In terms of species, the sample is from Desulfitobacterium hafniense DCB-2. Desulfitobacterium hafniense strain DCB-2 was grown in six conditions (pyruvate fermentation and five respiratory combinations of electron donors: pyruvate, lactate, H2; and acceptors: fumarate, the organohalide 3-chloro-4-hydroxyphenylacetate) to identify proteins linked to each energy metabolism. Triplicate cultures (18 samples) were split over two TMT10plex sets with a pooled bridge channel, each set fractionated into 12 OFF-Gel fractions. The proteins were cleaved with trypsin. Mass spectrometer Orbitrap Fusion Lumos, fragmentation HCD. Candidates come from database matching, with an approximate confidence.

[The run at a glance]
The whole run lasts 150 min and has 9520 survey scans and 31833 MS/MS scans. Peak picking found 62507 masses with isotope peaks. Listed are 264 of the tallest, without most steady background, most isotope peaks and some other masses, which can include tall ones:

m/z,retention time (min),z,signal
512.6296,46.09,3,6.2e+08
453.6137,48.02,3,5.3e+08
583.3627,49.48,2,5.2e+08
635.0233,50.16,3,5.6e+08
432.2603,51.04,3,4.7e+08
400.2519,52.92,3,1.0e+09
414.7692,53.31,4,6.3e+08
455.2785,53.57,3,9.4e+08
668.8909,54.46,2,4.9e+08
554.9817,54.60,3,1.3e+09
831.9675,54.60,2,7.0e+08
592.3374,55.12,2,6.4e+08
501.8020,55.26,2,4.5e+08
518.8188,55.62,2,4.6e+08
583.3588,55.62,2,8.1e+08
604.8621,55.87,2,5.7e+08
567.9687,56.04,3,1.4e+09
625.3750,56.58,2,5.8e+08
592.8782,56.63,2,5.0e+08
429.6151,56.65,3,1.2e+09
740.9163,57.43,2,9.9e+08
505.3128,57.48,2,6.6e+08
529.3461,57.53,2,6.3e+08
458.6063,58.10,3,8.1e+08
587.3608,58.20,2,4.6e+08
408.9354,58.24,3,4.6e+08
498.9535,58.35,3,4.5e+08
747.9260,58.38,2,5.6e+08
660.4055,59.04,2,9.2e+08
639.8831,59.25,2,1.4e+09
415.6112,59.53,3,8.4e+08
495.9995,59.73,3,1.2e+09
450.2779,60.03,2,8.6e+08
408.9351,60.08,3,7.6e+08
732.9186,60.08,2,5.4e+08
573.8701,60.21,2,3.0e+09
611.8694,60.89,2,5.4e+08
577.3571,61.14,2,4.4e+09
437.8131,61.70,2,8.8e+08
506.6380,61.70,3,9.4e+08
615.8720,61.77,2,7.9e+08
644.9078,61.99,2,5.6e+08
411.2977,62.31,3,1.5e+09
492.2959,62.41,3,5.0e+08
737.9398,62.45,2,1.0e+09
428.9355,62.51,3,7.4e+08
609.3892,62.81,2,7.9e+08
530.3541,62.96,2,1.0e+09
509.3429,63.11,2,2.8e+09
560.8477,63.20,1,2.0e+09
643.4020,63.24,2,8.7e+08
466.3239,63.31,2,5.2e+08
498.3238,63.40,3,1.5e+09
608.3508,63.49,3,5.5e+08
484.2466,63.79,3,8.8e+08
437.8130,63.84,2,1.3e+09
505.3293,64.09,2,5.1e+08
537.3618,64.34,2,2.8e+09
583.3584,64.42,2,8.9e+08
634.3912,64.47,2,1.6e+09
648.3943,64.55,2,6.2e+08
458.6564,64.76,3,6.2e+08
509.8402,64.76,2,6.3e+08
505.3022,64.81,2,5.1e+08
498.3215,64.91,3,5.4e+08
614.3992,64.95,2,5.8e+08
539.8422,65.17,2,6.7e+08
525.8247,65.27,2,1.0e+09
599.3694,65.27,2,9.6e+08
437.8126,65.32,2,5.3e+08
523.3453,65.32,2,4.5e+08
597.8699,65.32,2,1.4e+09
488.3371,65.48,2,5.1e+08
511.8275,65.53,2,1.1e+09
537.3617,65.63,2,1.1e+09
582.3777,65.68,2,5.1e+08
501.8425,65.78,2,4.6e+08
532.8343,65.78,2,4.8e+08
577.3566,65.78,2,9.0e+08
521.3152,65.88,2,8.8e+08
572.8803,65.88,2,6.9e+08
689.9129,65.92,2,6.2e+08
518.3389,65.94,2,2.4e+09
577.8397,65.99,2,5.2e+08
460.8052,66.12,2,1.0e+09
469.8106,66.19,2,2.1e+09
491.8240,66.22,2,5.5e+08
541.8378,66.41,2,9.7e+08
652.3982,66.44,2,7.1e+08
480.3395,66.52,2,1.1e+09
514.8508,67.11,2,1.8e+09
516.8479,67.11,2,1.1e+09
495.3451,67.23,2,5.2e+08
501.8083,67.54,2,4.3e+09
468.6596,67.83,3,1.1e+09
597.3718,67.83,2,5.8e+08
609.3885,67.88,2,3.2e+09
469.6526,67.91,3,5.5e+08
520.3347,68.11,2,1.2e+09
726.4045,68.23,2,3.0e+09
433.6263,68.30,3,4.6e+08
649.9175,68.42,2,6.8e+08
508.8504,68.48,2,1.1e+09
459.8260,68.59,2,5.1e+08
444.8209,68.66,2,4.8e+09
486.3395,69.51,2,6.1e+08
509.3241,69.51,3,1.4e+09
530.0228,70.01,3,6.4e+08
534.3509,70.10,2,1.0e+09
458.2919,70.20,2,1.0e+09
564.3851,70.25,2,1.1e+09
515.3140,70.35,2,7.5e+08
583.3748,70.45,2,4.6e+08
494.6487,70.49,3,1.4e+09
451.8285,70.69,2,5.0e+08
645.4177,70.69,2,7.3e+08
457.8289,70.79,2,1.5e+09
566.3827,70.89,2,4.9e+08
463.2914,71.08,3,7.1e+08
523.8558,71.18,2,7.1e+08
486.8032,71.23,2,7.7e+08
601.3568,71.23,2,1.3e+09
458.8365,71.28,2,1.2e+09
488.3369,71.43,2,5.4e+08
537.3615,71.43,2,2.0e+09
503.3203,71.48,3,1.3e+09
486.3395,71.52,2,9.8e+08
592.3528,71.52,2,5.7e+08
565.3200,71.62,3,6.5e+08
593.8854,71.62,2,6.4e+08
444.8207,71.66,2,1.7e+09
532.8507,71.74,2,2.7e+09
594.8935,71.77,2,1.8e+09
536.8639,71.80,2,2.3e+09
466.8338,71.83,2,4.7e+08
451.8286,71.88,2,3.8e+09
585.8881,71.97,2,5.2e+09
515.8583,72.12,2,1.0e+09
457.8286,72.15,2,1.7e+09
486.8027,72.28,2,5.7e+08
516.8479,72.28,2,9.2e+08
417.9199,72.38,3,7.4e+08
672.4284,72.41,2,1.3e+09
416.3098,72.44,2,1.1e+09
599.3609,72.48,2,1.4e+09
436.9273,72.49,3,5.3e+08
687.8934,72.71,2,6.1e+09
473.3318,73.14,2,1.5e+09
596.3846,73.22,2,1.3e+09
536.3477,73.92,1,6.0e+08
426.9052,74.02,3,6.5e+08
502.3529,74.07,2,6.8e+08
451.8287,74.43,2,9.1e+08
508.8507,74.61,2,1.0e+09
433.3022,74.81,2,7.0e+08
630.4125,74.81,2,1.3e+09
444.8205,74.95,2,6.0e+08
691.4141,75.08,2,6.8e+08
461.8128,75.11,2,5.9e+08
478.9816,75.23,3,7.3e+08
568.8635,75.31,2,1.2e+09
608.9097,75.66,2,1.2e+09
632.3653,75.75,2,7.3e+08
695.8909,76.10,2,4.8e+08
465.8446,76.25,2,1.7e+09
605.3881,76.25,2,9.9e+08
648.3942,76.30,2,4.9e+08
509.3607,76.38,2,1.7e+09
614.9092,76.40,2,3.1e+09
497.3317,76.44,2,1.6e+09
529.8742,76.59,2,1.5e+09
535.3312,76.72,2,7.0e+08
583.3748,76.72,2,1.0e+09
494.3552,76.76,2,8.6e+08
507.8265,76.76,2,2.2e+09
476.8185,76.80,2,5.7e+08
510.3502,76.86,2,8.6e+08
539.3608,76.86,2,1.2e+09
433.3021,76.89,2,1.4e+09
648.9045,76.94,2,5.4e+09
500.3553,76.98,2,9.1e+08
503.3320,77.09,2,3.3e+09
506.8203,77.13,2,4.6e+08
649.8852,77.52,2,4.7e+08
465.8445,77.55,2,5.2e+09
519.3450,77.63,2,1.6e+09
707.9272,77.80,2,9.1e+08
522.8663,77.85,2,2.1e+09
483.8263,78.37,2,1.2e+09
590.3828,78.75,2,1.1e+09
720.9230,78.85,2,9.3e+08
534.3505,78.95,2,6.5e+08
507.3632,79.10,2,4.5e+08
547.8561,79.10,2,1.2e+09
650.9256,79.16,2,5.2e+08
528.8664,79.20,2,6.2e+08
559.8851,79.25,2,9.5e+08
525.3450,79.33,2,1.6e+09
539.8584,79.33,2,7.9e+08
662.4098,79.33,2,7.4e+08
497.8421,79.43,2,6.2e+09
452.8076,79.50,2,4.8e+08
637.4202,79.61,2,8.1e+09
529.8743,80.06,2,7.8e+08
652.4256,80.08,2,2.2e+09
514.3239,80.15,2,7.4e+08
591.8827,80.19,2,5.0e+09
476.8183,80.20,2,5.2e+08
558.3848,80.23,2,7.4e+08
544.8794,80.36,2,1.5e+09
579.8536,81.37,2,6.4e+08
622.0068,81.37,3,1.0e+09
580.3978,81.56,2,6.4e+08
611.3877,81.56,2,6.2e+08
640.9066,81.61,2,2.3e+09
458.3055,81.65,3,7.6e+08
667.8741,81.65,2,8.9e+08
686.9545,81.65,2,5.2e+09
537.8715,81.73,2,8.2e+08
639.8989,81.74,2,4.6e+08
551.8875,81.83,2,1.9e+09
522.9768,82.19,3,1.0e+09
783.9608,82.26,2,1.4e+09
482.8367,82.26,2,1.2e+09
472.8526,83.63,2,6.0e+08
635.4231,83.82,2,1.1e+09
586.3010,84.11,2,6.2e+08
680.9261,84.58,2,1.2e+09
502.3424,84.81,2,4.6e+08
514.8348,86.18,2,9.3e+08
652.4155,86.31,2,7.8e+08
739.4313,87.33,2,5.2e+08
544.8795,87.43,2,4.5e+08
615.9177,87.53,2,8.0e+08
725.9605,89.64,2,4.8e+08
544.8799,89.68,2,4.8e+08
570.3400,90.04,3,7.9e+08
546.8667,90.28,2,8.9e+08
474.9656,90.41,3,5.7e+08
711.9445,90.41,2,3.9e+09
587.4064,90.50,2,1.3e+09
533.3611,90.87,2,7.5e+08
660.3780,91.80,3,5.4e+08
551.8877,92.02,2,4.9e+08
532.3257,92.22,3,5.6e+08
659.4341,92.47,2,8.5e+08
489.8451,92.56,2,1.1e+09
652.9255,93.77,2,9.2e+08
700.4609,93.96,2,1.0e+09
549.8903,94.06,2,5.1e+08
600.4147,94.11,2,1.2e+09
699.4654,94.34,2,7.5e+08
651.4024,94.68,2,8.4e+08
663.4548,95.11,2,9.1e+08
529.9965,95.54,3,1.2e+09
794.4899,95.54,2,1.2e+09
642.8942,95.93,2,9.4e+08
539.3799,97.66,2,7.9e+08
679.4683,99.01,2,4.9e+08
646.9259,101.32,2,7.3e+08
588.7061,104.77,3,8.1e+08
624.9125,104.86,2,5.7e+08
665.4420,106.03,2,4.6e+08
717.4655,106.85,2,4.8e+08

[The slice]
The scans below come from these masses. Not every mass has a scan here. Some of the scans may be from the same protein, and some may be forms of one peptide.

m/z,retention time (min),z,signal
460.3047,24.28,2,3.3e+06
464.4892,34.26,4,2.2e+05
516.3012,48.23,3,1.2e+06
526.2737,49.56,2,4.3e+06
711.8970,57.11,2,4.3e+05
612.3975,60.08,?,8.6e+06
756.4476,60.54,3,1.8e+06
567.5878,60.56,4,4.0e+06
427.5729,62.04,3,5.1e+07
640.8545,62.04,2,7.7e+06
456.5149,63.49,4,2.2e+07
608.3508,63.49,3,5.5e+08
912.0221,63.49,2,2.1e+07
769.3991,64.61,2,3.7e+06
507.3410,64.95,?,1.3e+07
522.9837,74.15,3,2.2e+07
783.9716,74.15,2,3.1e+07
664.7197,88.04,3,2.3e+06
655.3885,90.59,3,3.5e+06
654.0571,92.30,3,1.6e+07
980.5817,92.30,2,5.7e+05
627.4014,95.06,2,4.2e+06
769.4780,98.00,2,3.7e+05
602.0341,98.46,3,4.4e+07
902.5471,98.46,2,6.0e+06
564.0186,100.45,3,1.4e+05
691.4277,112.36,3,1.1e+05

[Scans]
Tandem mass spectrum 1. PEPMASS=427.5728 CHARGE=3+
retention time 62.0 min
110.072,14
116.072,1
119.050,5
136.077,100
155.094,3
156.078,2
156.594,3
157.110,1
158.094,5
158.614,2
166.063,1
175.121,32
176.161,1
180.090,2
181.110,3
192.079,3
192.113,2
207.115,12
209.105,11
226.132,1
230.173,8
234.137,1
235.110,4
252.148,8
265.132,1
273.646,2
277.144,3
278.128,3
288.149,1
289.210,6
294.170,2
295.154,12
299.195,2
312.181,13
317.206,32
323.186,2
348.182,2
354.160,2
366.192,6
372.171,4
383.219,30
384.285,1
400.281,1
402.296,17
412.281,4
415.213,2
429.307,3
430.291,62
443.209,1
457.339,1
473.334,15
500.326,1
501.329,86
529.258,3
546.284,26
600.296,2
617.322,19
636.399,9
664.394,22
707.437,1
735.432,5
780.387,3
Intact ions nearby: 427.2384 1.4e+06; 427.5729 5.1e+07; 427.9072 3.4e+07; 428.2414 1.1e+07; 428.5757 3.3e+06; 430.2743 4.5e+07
Peaks accounted for: {"y1": 175.121, "y2": 312.181, "y2++": 156.594, "y3": 383.219, "y3++": 192.113, "y4": 546.284, "y4++": 273.646, "y5": 617.322, "y6": 780.387, "b1": 317.206, "b2": 430.291, "b3": 501.329, "b4": 664.394, "b5": 735.432, "y1-H2O": 157.110, "y1-NH3": 158.094, "y2-H2O": 294.170, "y2-NH3": 295.154, "y3-NH3": 366.192, "y4-NH3": 529.258, "y4-NH3++": 265.132, "y5-NH3": 600.296, "b2-H2O": 412.281, "a1": 289.210, "a2": 402.296, "a3": 473.334, "a4": 636.399, "a5": 707.437, "internal AH-CO": 181.110, "internal AY-CO": 207.115, "internal AH": 209.105, "internal AY": 235.110, "internal YAH": 372.171, "internal AYAH": 443.209, "Imm-H": 110.072, "Imm-Y": 136.077, "whole tag": 230.173}
Assignment: (+229.16)-SLAYAYAHR
ID confidence: 99%

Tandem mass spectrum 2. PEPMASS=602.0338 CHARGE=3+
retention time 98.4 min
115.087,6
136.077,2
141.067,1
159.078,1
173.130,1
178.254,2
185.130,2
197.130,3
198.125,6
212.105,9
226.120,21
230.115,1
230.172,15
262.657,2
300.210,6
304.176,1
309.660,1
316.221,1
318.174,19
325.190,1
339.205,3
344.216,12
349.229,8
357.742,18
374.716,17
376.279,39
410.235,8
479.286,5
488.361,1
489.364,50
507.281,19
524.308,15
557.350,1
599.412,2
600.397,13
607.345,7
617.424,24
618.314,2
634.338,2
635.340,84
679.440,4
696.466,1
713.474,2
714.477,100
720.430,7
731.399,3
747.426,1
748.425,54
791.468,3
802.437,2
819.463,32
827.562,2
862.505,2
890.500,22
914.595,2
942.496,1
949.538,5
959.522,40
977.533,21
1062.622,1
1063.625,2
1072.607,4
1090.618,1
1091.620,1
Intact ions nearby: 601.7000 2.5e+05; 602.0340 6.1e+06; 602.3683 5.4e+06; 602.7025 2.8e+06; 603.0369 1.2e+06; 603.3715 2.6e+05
Peaks accounted for: {"y1": 376.279, "y2": 489.364, "y3": 617.424, "y4": 714.477, "y4++": 357.742, "y5": 827.562, "y6": 914.595, "b1": 344.216, "b2": 507.281, "b3": 635.340, "b4": 748.425, "b5": 819.463, "b6": 890.500, "b7": 977.533, "b8": 1090.618, "y3-H2O": 599.412, "y3-NH3": 600.397, "y4-H2O": 696.466, "y4-NH3++": 349.229, "b3-NH3": 618.314, "b4-NH3": 731.399, "b5-NH3": 802.437, "b7-H2O": 959.522, "b8-H2O": 1072.607, "a1": 316.221, "a2": 479.286, "a3": 607.345, "a4": 720.430, "a5": 791.468, "a6": 862.505, "a7": 949.538, "a8": 1062.622, "internal AS-H2O": 141.067, "internal AS": 159.078, "internal LA": 185.130, "internal PQ-CO": 198.125, "internal AAS-H2O": 212.105, "internal PQ": 226.120, "internal AAS": 230.115, "internal LPQ": 339.205, "Imm-Y": 136.077, "whole tag": 230.172, "a8 13C": 1063.625, "b8 13C": 1091.620}
Assignment: (+229.16)-NYQLAASLPQLK(+229.16)
ID confidence: 99%

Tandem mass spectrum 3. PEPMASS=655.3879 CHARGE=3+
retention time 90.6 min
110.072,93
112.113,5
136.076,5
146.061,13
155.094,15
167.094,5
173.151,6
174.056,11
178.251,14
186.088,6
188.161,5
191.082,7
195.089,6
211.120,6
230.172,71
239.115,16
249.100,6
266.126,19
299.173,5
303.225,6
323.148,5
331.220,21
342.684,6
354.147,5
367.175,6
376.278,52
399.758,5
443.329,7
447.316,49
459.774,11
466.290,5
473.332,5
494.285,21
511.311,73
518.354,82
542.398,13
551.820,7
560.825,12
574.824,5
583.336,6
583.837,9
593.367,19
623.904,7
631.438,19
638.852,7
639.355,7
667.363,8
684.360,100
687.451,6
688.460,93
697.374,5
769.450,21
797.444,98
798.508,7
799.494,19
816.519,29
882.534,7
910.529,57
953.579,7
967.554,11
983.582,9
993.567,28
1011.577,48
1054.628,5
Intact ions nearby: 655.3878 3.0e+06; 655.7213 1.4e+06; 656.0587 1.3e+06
Peaks accounted for: {"y1": 376.278, "y2": 447.316, "y3": 518.354, "y4": 631.438, "y5": 688.460, "y6": 816.519, "y7": 953.579, "y8": 1054.628, "b1": 331.220, "b2": 494.285, "b3": 684.360, "b4": 797.444, "b5": 910.529, "b6": 1011.577, "b7++": 574.824, "b8++": 638.852, "b9++": 667.363, "y6-NH3": 799.494, "b6-H2O": 993.567, "a1": 303.225, "a2": 466.290, "a4": 769.450, "a5": 882.534, "a6": 983.582, "internal QG": 186.088, "internal TH-CO": 211.120, "internal TH": 239.115, "internal HQ": 266.126, "internal QGI": 299.173, "internal HQG": 323.148, "internal YW(+3.99)": 354.147, "internal THQ": 367.175, "Imm-H": 110.072, "Imm-Y": 136.076, "whole tag": 230.172, "b8++ 13C": 639.355}
Assignment: (+229.16)-TYW(+3.99)LLTHQGIAAK(+229.16)
ID confidence: 90%

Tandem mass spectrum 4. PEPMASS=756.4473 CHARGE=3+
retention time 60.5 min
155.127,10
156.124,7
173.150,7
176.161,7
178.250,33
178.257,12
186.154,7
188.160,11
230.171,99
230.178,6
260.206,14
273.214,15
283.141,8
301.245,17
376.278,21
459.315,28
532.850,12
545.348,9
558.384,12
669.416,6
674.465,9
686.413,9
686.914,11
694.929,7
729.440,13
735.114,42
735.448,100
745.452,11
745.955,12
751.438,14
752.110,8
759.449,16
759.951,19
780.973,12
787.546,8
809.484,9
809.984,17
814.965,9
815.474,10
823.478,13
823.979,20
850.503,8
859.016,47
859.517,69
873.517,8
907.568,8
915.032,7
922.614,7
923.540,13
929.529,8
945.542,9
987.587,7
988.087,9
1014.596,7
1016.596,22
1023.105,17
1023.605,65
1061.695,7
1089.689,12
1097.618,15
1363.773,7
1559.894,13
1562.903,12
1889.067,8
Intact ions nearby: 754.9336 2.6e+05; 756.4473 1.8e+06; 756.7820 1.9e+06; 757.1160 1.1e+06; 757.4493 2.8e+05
Peaks accounted for: {"y1": 376.278, "b2": 674.465, "b3": 787.546, "b8++": 694.929, "b9++": 759.449, "b10++": 823.478, "y2-CH4SO": 459.315, "y3-CH4SO": 558.384, "y6-CH4SO": 929.529, "y8-CH4SO": 1097.618, "b5-NH3": 1089.689, "b5-NH3++": 545.348, "b8-NH3++": 686.413, "b10-NH3++": 814.965, "parent-CH4SO+++": 735.114, "whole tag": 230.171, "b8-NH3++ 13C": 686.914, "parent-CH4SO+++ 13C": 735.448, "b9++ 13C": 759.951, "b10-NH3++ 13C": 815.474, "b10++ 13C": 823.979}
Assignment: (+229.16)-SK(+229.16)LYRPANEQVM(+15.99)K(+229.16)
ID confidence: 90%

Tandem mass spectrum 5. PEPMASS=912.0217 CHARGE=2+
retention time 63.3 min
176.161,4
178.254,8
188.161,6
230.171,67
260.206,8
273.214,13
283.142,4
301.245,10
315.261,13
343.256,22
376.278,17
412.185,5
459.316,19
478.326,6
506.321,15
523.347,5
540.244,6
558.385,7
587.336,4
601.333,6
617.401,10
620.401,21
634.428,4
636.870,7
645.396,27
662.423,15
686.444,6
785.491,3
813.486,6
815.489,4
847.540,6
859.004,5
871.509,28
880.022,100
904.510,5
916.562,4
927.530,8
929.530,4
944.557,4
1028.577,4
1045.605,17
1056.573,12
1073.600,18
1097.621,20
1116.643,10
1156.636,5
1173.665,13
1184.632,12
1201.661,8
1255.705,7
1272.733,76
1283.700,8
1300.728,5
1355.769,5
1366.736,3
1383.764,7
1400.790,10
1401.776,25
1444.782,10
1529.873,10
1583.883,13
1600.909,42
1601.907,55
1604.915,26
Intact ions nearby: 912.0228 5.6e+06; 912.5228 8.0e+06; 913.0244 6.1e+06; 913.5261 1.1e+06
Compared with scan 4, the neutral mass is about 444.29 Da lighter. Shared peaks include that scan's y1. Shifted by that mass, divided by the ion's charge: scan 4's b3 to 343.256 (b1 here), b10++ to 601.333 (b8++ here).
Peaks accounted for: {"y1": 376.278, "b1": 343.256, "b2": 506.321, "b3": 662.423, "b6": 944.557, "b7": 1073.600, "b8": 1201.661, "b8++": 601.333, "b9": 1300.728, "y2-CH4SO": 459.316, "y3-CH4SO": 558.385, "y4-CH4SO": 686.444, "y5-CH4SO": 815.489, "y6-CH4SO": 929.530, "y8-CH4SO": 1097.621, "b3-NH3": 645.396, "b5-NH3": 813.486, "b6-NH3": 927.530, "b7-NH3": 1056.573, "b8-NH3": 1184.632, "b9-NH3": 1283.700, "b10-CH4SO": 1383.764, "a1": 315.261, "a2": 478.326, "a3": 634.428, "a6": 916.562, "a7": 1045.605, "a8": 1173.665, "a9": 1272.733, "parent-CH4SO++": 880.022, "internal PAN": 283.142, "internal PANE": 412.185, "internal PANEQ": 540.244, "whole tag": 230.171}
Assignment: (+229.16)-LYRPANEQVM(+15.99)K(+229.16)
ID confidence: 99%

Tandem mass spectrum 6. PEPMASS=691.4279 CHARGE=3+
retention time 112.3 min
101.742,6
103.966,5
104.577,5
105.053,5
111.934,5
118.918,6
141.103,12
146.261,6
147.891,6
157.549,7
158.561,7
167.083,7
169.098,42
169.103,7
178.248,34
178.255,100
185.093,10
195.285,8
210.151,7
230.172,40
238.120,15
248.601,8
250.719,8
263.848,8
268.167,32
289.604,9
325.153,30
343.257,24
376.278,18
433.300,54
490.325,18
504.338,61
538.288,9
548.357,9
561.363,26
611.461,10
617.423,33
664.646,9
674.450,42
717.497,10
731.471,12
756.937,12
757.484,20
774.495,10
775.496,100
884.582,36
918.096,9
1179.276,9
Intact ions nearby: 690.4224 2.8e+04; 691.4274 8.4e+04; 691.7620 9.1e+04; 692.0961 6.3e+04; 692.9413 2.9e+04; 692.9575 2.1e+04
Peaks accounted for: {"y1": 376.278, "y2": 433.300, "y3": 504.338, "y4": 617.423, "y7": 884.582, "b1": 343.257, "b2": 490.325, "b3": 561.363, "b4": 674.450, "b5": 775.496, "b5-H2O": 757.484, "internal AP-CO": 141.103, "internal PS-H2O": 167.083, "internal AP": 169.098, "internal PS": 185.093, "internal PAV": 268.167, "whole tag": 230.172}
Assignment: (+229.16)-IFALTPSASAPAVIAGK(+229.16)
ID confidence: 75%

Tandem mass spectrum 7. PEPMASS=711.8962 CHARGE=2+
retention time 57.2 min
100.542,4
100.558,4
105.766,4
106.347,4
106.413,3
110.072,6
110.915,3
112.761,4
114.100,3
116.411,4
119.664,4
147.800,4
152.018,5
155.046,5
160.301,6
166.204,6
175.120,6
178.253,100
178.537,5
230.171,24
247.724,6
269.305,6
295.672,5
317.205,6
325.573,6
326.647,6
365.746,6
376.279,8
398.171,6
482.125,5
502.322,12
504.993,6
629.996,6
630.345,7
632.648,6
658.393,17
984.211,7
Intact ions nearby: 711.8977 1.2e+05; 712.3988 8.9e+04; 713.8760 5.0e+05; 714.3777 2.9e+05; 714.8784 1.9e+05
Peaks accounted for: no assignments
Assignment: no reliable match

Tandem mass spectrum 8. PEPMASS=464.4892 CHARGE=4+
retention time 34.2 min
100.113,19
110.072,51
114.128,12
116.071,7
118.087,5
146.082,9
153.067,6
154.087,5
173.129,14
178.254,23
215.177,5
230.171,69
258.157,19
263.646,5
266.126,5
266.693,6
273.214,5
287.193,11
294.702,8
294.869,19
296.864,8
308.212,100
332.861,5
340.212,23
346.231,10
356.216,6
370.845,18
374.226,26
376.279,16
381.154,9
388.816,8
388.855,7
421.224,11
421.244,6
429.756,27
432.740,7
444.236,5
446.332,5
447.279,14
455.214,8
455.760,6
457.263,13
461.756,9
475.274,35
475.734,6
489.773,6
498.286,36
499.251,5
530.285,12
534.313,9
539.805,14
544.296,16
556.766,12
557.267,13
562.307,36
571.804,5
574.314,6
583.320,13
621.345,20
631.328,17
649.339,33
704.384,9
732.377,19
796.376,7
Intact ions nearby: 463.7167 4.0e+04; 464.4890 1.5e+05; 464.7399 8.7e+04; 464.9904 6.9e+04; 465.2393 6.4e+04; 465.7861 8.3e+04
Peaks accounted for: {"y1": 376.279, "y2++": 266.693, "y3++": 340.212, "y5++": 461.756, "y6++": 530.285, "b1": 287.193, "b2": 374.226, "b3": 475.274, "b4": 562.307, "b5": 649.339, "b6": 796.376, "y3-CH4SO++": 308.212, "y5-CH4SO++": 429.756, "y6-CH4SO++": 498.286, "b2-H2O": 356.216, "b3-H2O": 457.263, "b4-H2O": 544.296, "b5-H2O": 631.328, "b6-CH4SO": 732.377, "a2": 346.231, "a3": 447.279, "a4": 534.313, "a5": 621.345, "internal HQD": 381.154, "Imm-H": 110.072, "whole tag": 230.171}
Assignment: (+229.16)-GSTSSM(+15.99)HQDM(+15.99)RK(+229.16)
ID confidence: 99%

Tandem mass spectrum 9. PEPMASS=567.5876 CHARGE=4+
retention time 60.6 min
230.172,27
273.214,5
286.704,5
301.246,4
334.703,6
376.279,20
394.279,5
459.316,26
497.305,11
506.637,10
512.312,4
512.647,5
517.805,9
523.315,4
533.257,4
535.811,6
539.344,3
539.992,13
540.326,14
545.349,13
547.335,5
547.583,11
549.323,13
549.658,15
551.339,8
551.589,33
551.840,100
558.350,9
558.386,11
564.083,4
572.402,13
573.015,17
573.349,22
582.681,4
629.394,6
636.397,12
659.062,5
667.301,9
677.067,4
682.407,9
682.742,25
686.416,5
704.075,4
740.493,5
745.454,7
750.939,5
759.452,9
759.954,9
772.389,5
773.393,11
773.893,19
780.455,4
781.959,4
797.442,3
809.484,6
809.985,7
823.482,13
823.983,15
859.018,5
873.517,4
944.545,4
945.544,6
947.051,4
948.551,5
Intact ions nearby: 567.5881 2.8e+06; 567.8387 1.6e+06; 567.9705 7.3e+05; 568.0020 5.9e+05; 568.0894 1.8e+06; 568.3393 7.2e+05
The same neutral mass as scan 4, at another charge and at about the same time. Shared peaks include scan 4's b9++, b10++ and y1.
Peaks accounted for: {"y1": 376.279, "y2": 523.315, "y11++": 797.442, "b3++": 394.279, "b9++": 759.452, "b9+++": 506.637, "b10++": 823.482, "b10+++": 549.323, "y2-CH4SO": 459.316, "y3-CH4SO": 558.386, "b5-NH3++": 545.349, "b7-NH3++": 629.394, "b8-NH3++": 686.416, "b9-NH3++": 750.939, "parent-CH4SO++++": 551.589, "whole tag": 230.172, "b10+++ 13C": 549.658, "b9++ 13C": 759.954, "b10++ 13C": 823.983}
Assignment: (+229.16)-SK(+229.16)LYRPANEQVM(+15.99)K(+229.16)
ID confidence: 99%

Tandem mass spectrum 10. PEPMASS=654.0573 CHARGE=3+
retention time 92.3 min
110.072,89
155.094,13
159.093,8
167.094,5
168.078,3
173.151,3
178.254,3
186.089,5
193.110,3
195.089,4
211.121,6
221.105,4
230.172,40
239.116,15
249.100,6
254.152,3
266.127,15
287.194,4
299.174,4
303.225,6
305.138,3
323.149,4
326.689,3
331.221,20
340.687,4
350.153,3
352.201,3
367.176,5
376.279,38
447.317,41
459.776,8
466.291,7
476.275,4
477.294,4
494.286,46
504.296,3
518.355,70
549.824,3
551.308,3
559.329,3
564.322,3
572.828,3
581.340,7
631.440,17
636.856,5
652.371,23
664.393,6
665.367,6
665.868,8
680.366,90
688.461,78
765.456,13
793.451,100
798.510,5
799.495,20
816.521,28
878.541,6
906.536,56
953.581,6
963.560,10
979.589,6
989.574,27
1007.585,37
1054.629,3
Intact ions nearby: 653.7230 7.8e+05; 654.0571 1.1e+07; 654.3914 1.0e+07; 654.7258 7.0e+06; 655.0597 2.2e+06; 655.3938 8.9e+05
Compared with scan 3, this peptide measures about 3.99 Da lighter. Recurring here: scan 3's y1, y2, y3, y4, y5, y6, y7 and y8. Moved by the same mass, divided by the ion's charge: that scan's b3 to 680.366, b4 to 793.451, b5 to 906.536, b6 to 1007.585, b7++ to 572.828.
Peaks accounted for: {"y1": 376.279, "y2": 447.317, "y3": 518.355, "y4": 631.440, "y5": 688.461, "y6": 816.521, "y7": 953.581, "y7++": 477.294, "y8": 1054.629, "b1": 331.221, "b2": 494.286, "b3": 680.366, "b4": 793.451, "b5": 906.536, "b6": 1007.585, "b7++": 572.828, "b8++": 636.856, "b9++": 665.367, "y6-NH3": 799.495, "b2-H2O": 476.275, "b6-H2O": 989.574, "a1": 303.225, "a2": 466.291, "a3": 652.371, "a4": 765.456, "a5": 878.541, "a6": 979.589, "internal QG": 186.089, "internal TH-CO": 211.121, "internal TH-H2O": 221.105, "internal TH": 239.116, "internal HQ": 266.127, "internal QGI": 299.174, "internal HQG": 323.149, "internal YW": 350.153, "internal LTH": 352.201, "internal THQ": 367.176, "Imm-H": 110.072, "Imm-W": 159.093, "whole tag": 230.172, "b9++ 13C": 665.868}
Assignment: (+229.16)-TYWLLTHQGIAAK(+229.16)
ID confidence: 99%

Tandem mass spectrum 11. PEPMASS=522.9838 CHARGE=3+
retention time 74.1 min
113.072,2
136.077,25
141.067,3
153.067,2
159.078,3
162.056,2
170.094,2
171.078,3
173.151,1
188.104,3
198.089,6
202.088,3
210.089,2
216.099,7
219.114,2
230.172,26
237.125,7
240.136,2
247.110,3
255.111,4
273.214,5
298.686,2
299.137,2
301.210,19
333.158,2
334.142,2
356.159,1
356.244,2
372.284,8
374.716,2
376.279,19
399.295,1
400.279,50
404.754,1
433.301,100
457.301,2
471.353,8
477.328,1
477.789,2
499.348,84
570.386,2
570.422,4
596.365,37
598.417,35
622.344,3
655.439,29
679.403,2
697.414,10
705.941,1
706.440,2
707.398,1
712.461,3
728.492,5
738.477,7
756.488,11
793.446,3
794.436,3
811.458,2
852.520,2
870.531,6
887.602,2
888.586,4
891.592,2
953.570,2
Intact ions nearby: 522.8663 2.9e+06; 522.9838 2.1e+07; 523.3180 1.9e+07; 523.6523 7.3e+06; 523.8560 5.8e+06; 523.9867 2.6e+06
Peaks accounted for: {"y1": 376.279, "y2": 433.301, "y3": 596.365, "y3++": 298.686, "y4": 697.414, "y5": 811.458, "b1": 301.210, "b2": 400.279, "b3": 499.348, "b4": 598.417, "b5": 655.439, "b6": 756.488, "b7": 870.531, "y4-H2O": 679.403, "y5-H2O": 793.446, "y5-NH3": 794.436, "b6-H2O": 738.477, "b7-H2O": 852.520, "b8-H2O": 953.570, "a1": 273.214, "a2": 372.284, "a3": 471.353, "a4": 570.422, "a6": 728.492, "internal GT-H2O": 141.067, "internal GT": 159.078, "internal TN-CO": 188.104, "internal TN-H2O": 198.089, "internal TN": 216.099, "Imm-Y": 136.077, "whole tag": 230.172}
Assignment: (+229.16)-AVVVGTNTYGK(+229.16)
ID confidence: 99%

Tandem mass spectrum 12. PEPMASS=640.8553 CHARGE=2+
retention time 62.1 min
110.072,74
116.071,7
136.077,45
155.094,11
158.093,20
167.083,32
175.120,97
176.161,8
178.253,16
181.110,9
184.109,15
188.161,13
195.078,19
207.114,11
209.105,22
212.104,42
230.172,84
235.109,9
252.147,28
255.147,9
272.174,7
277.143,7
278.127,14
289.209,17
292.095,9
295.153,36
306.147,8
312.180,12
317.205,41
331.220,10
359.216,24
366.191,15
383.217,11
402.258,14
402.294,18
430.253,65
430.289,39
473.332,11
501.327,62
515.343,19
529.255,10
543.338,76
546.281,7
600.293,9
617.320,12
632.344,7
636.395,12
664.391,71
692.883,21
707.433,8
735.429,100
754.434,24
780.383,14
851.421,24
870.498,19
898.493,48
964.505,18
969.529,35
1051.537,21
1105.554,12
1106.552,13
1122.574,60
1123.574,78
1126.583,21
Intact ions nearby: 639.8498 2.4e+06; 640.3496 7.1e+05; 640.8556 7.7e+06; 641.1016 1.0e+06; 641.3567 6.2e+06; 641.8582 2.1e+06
The same neutral mass as scan 1, in a different charge state and at about the same time. The peaks in common include scan 1's b4, b5, y1, y2, y3, y4, y5 and y6.
Peaks accounted for: {"y1": 175.120, "y2": 312.180, "y3": 383.217, "y4": 546.281, "y5": 617.320, "y6": 780.383, "y7": 851.421, "y8": 964.505, "b1": 317.205, "b2": 430.289, "b3": 501.327, "b4": 664.391, "b5": 735.429, "b6": 898.493, "b7": 969.529, "y1-NH3": 158.093, "y2-NH3": 295.153, "y3-NH3": 366.191, "y4-NH3": 529.255, "y5-NH3": 600.293, "a1": 289.209, "a2": 402.294, "a3": 473.332, "a4": 636.395, "a5": 707.433, "a6": 870.498, "parent-NH3++": 632.344, "internal AH-CO": 181.110, "internal AY-CO": 207.114, "internal AH": 209.105, "internal AY": 235.109, "internal AYA": 306.147, "Imm-H": 110.072, "Imm-Y": 136.077, "whole tag": 230.172}
Assignment: (+229.16)-SLAYAYAHR
ID confidence: 99%

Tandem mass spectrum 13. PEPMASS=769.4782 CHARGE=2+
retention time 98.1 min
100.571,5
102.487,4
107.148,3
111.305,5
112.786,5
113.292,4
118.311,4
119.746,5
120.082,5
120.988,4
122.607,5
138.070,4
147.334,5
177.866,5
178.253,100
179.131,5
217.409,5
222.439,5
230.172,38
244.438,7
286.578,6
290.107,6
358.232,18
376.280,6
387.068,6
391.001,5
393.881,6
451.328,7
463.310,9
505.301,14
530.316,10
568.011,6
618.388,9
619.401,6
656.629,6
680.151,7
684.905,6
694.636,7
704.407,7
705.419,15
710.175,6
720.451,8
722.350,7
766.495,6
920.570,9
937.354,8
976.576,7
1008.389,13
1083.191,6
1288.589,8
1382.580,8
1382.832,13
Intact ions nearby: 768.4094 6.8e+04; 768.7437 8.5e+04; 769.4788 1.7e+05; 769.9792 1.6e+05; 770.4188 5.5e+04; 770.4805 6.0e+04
Peaks accounted for: {"y1": 376.280, "y2": 463.310, "y4": 619.401, "y5": 720.451, "y7": 920.570, "b1": 358.232, "b2": 505.301, "b3": 618.388, "b4": 705.419, "b7": 976.576, "Imm-F": 120.082, "whole tag": 230.172}
Assignment: (+229.16)-QFLSLTGVSK(+229.16)
ID confidence: 99%

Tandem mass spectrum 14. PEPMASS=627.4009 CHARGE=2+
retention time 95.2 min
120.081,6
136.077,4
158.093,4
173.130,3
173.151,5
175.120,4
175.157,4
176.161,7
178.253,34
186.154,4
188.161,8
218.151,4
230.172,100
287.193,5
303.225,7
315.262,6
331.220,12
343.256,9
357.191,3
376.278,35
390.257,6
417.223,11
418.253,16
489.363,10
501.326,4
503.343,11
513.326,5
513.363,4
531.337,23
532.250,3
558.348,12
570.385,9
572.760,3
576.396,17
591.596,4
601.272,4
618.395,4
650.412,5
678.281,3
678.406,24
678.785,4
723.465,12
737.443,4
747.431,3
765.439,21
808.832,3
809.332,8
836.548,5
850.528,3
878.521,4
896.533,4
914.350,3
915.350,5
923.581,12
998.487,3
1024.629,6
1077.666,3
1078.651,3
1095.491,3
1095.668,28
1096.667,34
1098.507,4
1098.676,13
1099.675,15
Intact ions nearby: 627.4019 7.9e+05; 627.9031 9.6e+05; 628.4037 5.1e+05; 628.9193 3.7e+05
Peaks accounted for: {"y1": 376.278, "y2": 489.363, "y3": 576.396, "y4": 723.465, "y5": 836.548, "y6": 923.581, "b1": 331.220, "b2": 418.253, "b3": 531.337, "b4": 678.406, "b5": 765.439, "b6": 878.521, "b3-H2O": 513.326, "b5-H2O": 747.431, "a1": 303.225, "a2": 390.257, "a3": 503.343, "a4": 650.412, "a5": 737.443, "a6": 850.528, "parent-H2O++": 618.395, "Imm-F": 120.081, "whole tag": 230.172}
Assignment: (+229.16)-TSLFSIK(+229.16)
ID confidence: 99%

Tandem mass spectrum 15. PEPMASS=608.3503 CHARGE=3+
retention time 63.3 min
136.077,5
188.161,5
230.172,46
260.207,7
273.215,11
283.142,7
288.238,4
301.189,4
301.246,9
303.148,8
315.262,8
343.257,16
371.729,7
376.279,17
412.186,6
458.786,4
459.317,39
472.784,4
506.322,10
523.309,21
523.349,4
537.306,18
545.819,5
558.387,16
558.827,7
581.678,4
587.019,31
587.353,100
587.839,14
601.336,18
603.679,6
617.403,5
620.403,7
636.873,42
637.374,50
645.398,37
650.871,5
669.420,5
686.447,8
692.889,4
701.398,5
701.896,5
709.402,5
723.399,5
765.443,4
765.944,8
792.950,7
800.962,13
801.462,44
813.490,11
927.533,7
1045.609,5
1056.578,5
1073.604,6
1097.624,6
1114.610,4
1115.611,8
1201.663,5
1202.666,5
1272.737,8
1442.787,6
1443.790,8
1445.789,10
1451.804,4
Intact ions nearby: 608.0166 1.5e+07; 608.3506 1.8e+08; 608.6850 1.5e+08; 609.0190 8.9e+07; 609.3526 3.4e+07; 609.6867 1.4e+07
The same neutral mass as scan 5, at another charge and at about the same time. The peaks in common include scan 5's b1, b2, b7, b8, b8++ and y1.
Peaks accounted for: {"y1": 376.279, "b1": 343.257, "b2": 506.322, "b6++": 472.784, "b7": 1073.604, "b7++": 537.306, "b8": 1201.663, "b8++": 601.336, "b9++": 650.871, "y2-CH4SO": 459.317, "y3-CH4SO": 558.387, "y4-CH4SO": 686.447, "y8-CH4SO": 1097.624, "b3-NH3": 645.398, "b4-NH3++": 371.729, "b5-NH3": 813.490, "b6-NH3": 927.533, "b7-NH3": 1056.578, "a1": 315.262, "a7": 1045.609, "parent-CH4SO+++": 587.019, "internal PAN": 283.142, "internal PANE": 412.186, "Imm-Y": 136.077, "whole tag": 230.172, "b8 13C": 1202.666}
Assignment: (+229.16)-LYRPANEQVM(+15.99)K(+229.16)
ID confidence: 99%

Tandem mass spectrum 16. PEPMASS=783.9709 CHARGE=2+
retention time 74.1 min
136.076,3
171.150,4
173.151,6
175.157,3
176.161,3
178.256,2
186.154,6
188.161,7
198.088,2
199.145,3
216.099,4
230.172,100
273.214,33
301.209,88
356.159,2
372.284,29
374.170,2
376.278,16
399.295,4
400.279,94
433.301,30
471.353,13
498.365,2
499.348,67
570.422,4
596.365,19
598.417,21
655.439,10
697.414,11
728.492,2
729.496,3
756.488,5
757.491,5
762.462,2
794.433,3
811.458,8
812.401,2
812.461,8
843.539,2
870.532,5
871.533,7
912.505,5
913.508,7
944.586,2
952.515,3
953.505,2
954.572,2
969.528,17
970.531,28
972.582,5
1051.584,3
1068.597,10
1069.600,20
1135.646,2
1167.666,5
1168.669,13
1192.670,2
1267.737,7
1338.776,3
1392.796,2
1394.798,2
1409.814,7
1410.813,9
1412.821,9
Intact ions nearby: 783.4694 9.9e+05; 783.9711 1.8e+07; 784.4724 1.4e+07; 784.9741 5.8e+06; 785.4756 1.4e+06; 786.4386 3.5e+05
Same neutral mass as scan 11, in a different charge state and at about the same time. The peaks in common include that scan's b5, b6, b7, y1, y2, y3, y4 and y5.
Peaks accounted for: {"y1": 376.278, "y2": 433.301, "y3": 596.365, "y4": 697.414, "y5": 811.458, "y6": 912.505, "y7": 969.528, "y8": 1068.597, "y9": 1167.666, "b1": 301.209, "b2": 400.279, "b3": 499.348, "b4": 598.417, "b5": 655.439, "b6": 756.488, "b7": 870.532, "y5-NH3": 794.433, "a1": 273.214, "a2": 372.284, "a3": 471.353, "a4": 570.422, "a6": 728.492, "internal VV-CO": 171.150, "internal TN-H2O": 198.088, "internal VV": 199.145, "internal TN": 216.099, "internal GTNT": 374.170, "Imm-Y": 136.076, "whole tag": 230.172}
Assignment: (+229.16)-AVVVGTNTYGK(+229.16)
ID confidence: 99%

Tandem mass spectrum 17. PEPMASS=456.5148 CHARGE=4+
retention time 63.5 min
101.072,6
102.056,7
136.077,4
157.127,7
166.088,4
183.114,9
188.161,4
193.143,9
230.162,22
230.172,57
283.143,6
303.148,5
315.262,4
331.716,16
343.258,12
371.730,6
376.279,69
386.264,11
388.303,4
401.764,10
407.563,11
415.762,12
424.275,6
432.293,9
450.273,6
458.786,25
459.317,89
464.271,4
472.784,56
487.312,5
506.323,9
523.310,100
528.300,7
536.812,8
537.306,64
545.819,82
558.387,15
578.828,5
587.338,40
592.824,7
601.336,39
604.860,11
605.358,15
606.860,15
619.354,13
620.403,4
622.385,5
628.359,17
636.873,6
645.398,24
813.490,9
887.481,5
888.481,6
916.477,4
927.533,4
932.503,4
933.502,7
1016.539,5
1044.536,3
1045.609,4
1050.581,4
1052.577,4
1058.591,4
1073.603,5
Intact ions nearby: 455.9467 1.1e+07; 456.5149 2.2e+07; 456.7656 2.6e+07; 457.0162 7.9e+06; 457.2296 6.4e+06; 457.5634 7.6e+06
The same neutral mass as scan 15, at another charge and at about the same time. Shared peaks include that scan's b1, b2, b6++, b7, b7++, b8++ and y1.
Peaks accounted for: {"y1": 376.279, "y3": 622.385, "b1": 343.258, "b2": 506.323, "b3++": 331.716, "b5++": 415.762, "b6++": 472.784, "b7": 1073.603, "b7++": 537.306, "b8++": 601.336, "y2-CH4SO": 459.317, "y3-CH4SO": 558.387, "y3-NH3": 605.358, "b3-NH3": 645.398, "b4-NH3++": 371.730, "b5-NH3": 813.490, "b6-NH3": 927.533, "b6-NH3++": 464.271, "b7-H2O++": 528.300, "b8-NH3++": 592.824, "a1": 315.262, "a7": 1045.609, "internal PAN": 283.143, "Imm-Q": 101.072, "Imm-E": 102.056, "Imm-Y": 136.077, "whole tag": 230.172}
Assignment: (+229.16)-LYRPANEQVM(+15.99)K(+229.16)
ID confidence: 99%

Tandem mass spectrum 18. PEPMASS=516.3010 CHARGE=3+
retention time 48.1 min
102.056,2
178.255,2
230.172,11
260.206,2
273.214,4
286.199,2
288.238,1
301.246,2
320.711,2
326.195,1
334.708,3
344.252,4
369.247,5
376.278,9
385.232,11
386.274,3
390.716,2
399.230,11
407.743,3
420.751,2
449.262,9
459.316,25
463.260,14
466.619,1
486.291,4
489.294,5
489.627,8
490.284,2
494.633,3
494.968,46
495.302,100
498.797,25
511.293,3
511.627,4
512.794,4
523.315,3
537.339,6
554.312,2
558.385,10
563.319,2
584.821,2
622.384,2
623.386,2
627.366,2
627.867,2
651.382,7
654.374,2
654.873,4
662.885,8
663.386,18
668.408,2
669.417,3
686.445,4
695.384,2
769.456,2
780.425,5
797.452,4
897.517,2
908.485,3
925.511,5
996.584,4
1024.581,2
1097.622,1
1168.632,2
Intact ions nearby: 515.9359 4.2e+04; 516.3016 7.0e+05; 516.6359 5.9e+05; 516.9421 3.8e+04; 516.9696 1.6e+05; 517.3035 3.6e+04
Compared with scan 5, this peptide measures about 276.15 Da lighter. The peaks in common include that scan's y1. Shifted by that mass, divided by the ion's charge: scan 5's b3 to 386.274 (b1 here), b6 to 668.408 (b4 here), b7 to 797.452 (b5 here), b8 to 925.511 (b6 here), b8++ to 463.260 (b6++ here).
Peaks accounted for: {"y1": 376.278, "y2": 523.315, "y3": 622.384, "b1": 386.274, "b4": 668.408, "b4++": 334.708, "b5": 797.452, "b5++": 399.230, "b6": 925.511, "b6++": 463.260, "b7": 1024.581, "b7++": 512.794, "y2-CH4SO": 459.316, "y3-CH4SO": 558.385, "y4-CH4SO": 686.445, "y8-CH4SO": 1097.622, "b3-NH3": 537.339, "b4-NH3": 651.382, "b4-NH3++": 326.195, "b5-NH3": 780.425, "b5-NH3++": 390.716, "b6-NH3": 908.485, "a5": 769.456, "a6": 897.517, "a7": 996.584, "parent-CH4SO+++": 494.968, "Imm-E": 102.056, "whole tag": 230.172}
Assignment: (+229.16)-RPANEQVM(+15.99)K(+229.16)
ID confidence: 99%

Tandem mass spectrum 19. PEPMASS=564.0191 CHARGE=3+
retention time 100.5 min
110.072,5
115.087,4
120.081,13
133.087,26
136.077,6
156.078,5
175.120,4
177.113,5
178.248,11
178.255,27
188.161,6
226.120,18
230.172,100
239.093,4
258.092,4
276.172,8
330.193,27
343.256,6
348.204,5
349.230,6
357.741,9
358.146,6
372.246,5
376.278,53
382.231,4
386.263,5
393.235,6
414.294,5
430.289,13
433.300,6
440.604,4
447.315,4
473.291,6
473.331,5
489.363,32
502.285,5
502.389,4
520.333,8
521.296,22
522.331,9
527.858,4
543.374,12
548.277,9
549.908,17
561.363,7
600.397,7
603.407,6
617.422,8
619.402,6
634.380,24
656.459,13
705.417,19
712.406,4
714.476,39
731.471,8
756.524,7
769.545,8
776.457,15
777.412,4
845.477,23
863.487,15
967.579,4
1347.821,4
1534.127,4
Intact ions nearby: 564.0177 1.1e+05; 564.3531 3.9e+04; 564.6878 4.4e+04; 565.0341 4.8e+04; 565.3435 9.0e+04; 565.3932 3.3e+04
Against scan 2, the neutral mass is about 114.04 Da lighter. The peaks in common include that scan's y1, y2, y3, y4 and y4++. Moved by the same mass: scan 2's b2 to 393.235 (b1 here), b3 to 521.296 (b2 here), b4 to 634.380 (b3 here), b5 to 705.417 (b4 here), b6 to 776.457 (b5 here).
Peaks accounted for: {"y1": 376.278, "y2": 489.363, "y3": 617.422, "y4": 714.476, "y4++": 357.741, "b1": 393.235, "b2": 521.296, "b3": 634.380, "b4": 705.417, "b5": 776.457, "b6": 863.487, "y3-NH3": 600.397, "y4-NH3++": 349.230, "b6-H2O": 845.477, "Imm-Y": 136.077, "whole tag": 230.172}
Assignment: (+229.16)-YQLAASLPQLK(+229.16)
ID confidence: 99%

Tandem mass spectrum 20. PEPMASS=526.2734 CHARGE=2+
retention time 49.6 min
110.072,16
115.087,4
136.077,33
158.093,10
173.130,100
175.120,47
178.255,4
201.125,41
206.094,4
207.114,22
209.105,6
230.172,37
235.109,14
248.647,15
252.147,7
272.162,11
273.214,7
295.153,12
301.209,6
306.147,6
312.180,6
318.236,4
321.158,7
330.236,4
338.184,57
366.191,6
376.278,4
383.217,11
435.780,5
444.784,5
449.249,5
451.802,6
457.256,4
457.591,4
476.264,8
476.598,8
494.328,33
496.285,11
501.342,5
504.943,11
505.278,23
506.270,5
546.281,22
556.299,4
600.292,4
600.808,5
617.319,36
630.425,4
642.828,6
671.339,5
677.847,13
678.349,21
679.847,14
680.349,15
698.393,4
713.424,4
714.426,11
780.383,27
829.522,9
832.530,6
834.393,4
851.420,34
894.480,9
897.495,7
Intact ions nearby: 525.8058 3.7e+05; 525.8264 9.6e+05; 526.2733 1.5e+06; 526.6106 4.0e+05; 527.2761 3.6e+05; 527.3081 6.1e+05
Against scan 12, the neutral mass is about 229.16 Da lighter. Recurring here: scan 12's y1, y2, y3, y4, y5, y6 and y7. Moved by the same mass: that scan's b2 to 201.125, b3 to 272.162.
Peaks accounted for: {"y1": 175.120, "y2": 312.180, "y3": 383.217, "y4": 546.281, "y5": 617.319, "y6": 780.383, "y7": 851.420, "b2": 201.125, "b3": 272.162, "y1-NH3": 158.093, "y2-NH3": 295.153, "y3-NH3": 366.191, "y5-NH3": 600.292, "y7-NH3": 834.393, "a2": 173.130, "internal AY-CO": 207.114, "internal AH": 209.105, "internal AY": 235.109, "internal AYA": 306.147, "Imm-H": 110.072, "Imm-Y": 136.077}
Assignment: SLAYAYAHR
ID confidence: 99%

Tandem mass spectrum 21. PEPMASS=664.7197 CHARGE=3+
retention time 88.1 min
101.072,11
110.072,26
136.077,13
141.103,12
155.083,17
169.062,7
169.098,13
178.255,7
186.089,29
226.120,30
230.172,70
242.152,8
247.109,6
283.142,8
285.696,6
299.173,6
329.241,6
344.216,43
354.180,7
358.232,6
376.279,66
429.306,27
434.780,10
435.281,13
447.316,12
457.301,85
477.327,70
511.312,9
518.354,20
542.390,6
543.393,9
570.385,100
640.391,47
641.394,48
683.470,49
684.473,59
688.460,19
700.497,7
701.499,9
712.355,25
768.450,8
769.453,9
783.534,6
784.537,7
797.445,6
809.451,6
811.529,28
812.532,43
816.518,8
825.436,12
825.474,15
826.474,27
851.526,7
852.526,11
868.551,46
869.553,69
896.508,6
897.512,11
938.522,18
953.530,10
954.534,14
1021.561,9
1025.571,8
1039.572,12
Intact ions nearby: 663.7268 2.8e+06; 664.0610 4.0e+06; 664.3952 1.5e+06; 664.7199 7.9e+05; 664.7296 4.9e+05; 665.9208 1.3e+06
Against scan 10, this peptide measures about 31.99 Da heavier. Recurring here: that scan's y1, y2, y3, y5 and y6. Shifted by that mass: that scan's b3 to 712.355, b4 to 825.436, b5 to 938.522, b6 to 1039.572.
Peaks accounted for: {"y1": 376.279, "y2": 447.316, "y3": 518.354, "y5": 688.460, "y6": 816.518, "b3": 712.355, "b4": 825.436, "b5": 938.522, "b6": 1039.572, "y2-H2O": 429.306, "b6-H2O": 1021.561, "a4": 797.445, "Imm-Q": 101.072, "Imm-H": 110.072, "Imm-Y": 136.077, "whole tag": 230.172}
Assignment: (+229.16)-TYW(+31.99)LLTHQGIAAK(+229.16)
ID confidence: 85%

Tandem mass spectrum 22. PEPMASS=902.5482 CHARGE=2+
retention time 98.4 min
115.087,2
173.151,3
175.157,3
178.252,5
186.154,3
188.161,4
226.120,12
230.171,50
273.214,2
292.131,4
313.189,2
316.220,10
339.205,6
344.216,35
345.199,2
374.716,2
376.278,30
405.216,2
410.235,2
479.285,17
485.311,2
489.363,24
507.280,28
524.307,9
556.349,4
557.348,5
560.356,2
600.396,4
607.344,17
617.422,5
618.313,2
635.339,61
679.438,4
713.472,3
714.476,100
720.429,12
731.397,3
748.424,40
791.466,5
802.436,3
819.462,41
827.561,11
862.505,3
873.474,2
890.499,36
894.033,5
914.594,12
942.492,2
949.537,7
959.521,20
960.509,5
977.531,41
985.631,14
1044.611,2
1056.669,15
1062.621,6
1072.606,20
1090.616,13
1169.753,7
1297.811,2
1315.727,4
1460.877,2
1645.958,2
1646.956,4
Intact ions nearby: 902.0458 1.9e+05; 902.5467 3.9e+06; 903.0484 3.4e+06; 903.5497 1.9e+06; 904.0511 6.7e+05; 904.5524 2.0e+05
The same neutral mass as scan 2, in a different charge state and at about the same time. The peaks in common include scan 2's b7, b8, y1, y2, y3, y4, y5 and y6.
Peaks accounted for: {"y1": 376.278, "y2": 489.363, "y3": 617.422, "y4": 714.476, "y5": 827.561, "y6": 914.594, "y7": 985.631, "y8": 1056.669, "y9": 1169.753, "y10": 1297.811, "y11": 1460.877, "b1": 344.216, "b2": 507.280, "b3": 635.339, "b4": 748.424, "b5": 819.462, "b6": 890.499, "b7": 977.531, "b8": 1090.616, "b10": 1315.727, "y3-NH3": 600.396, "b3-NH3": 618.313, "b4-NH3": 731.397, "b5-NH3": 802.436, "b6-NH3": 873.474, "b7-H2O": 959.521, "b7-NH3": 960.509, "b8-H2O": 1072.606, "a1": 316.220, "a2": 479.285, "a3": 607.344, "a4": 720.429, "a5": 791.466, "a6": 862.505, "a7": 949.537, "a8": 1062.621, "parent-NH3++": 894.033, "internal PQ": 226.120, "internal YQ": 292.131, "internal QLA": 313.189, "internal LPQ": 339.205, "internal YQL": 405.216, "whole tag": 230.171}
Assignment: (+229.16)-NYQLAASLPQLK(+229.16)
ID confidence: 99%

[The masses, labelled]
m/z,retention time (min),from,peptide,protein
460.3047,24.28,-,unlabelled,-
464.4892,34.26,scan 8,(+229.16)-GSTSSM(+15.99)HQDM(+15.99)RK(+229.16),2-dehydropantoate 2-reductase (B8G0U3)
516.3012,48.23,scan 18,(+229.16)-RPANEQVM(+15.99)K(+229.16),rplT
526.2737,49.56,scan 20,SLAYAYAHR,rplT
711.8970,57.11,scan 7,unlabelled,-
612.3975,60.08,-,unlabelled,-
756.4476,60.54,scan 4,(+229.16)-SK(+229.16)LYRPANEQVM(+15.99)K(+229.16),rplT
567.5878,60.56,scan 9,(+229.16)-SK(+229.16)LYRPANEQVM(+15.99)K(+229.16),rplT
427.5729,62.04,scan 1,(+229.16)-SLAYAYAHR,rplT
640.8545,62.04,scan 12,(+229.16)-SLAYAYAHR,rplT
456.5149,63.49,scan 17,(+229.16)-LYRPANEQVM(+15.99)K(+229.16),rplT
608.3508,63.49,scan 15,(+229.16)-LYRPANEQVM(+15.99)K(+229.16),rplT
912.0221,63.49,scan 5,(+229.16)-LYRPANEQVM(+15.99)K(+229.16),rplT
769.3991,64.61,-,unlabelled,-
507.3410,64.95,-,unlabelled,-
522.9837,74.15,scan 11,(+229.16)-AVVVGTNTYGK(+229.16),Carboxyl-terminal protease (B8FVN0)
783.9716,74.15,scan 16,(+229.16)-AVVVGTNTYGK(+229.16),Carboxyl-terminal protease (B8FVN0)
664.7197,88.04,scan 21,(+229.16)-TYW(+31.99)LLTHQGIAAK(+229.16),Carboxyl-terminal protease (B8FVN0)
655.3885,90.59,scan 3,(+229.16)-TYW(+3.99)LLTHQGIAAK(+229.16),Carboxyl-terminal protease (B8FVN0)
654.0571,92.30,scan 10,(+229.16)-TYWLLTHQGIAAK(+229.16),Carboxyl-terminal protease (B8FVN0)
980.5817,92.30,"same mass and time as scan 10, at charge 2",(+229.16)-TYWLLTHQGIAAK(+229.16),Carboxyl-terminal protease (B8FVN0)
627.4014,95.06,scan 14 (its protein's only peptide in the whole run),(+229.16)-TSLFSIK(+229.16),"Transcriptional regulator, GntR family (B8FPD0) (rests on one peptide)"
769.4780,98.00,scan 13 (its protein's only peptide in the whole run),(+229.16)-QFLSLTGVSK(+229.16),Sporulation protein YabP (B8FZC3) (rests on one peptide)
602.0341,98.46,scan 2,(+229.16)-NYQLAASLPQLK(+229.16),2-dehydropantoate 2-reductase (B8G0U3)
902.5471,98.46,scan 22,(+229.16)-NYQLAASLPQLK(+229.16),2-dehydropantoate 2-reductase (B8G0U3)
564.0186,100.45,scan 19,(+229.16)-YQLAASLPQLK(+229.16),2-dehydropantoate 2-reductase (B8G0U3)
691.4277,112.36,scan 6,(+229.16)-IFALTPSASAPAVIAGK(+229.16) (uncertain),-

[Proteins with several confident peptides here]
- Scans 1, 4, 5, 9, 12, 15, 17, 18 and 20: 4 peptides of Large ribosomal subunit protein bL20 (rplT, B8FZK2). These scans cover residues 29-50 of its 120 residues.
- Scans 2, 8, 19 and 22: 3 peptides of 2-dehydropantoate 2-reductase (Dhaf_0294, B8G0U3). These scans cover residues 78-89 and 253-264 of its 307 residues.
- Scans 3, 10, 11, 16 and 21: 2 peptides of Carboxyl-terminal protease (Dhaf_4427, B8FVN0). These scans cover residues 308-318 and 523-535 of its 554 residues.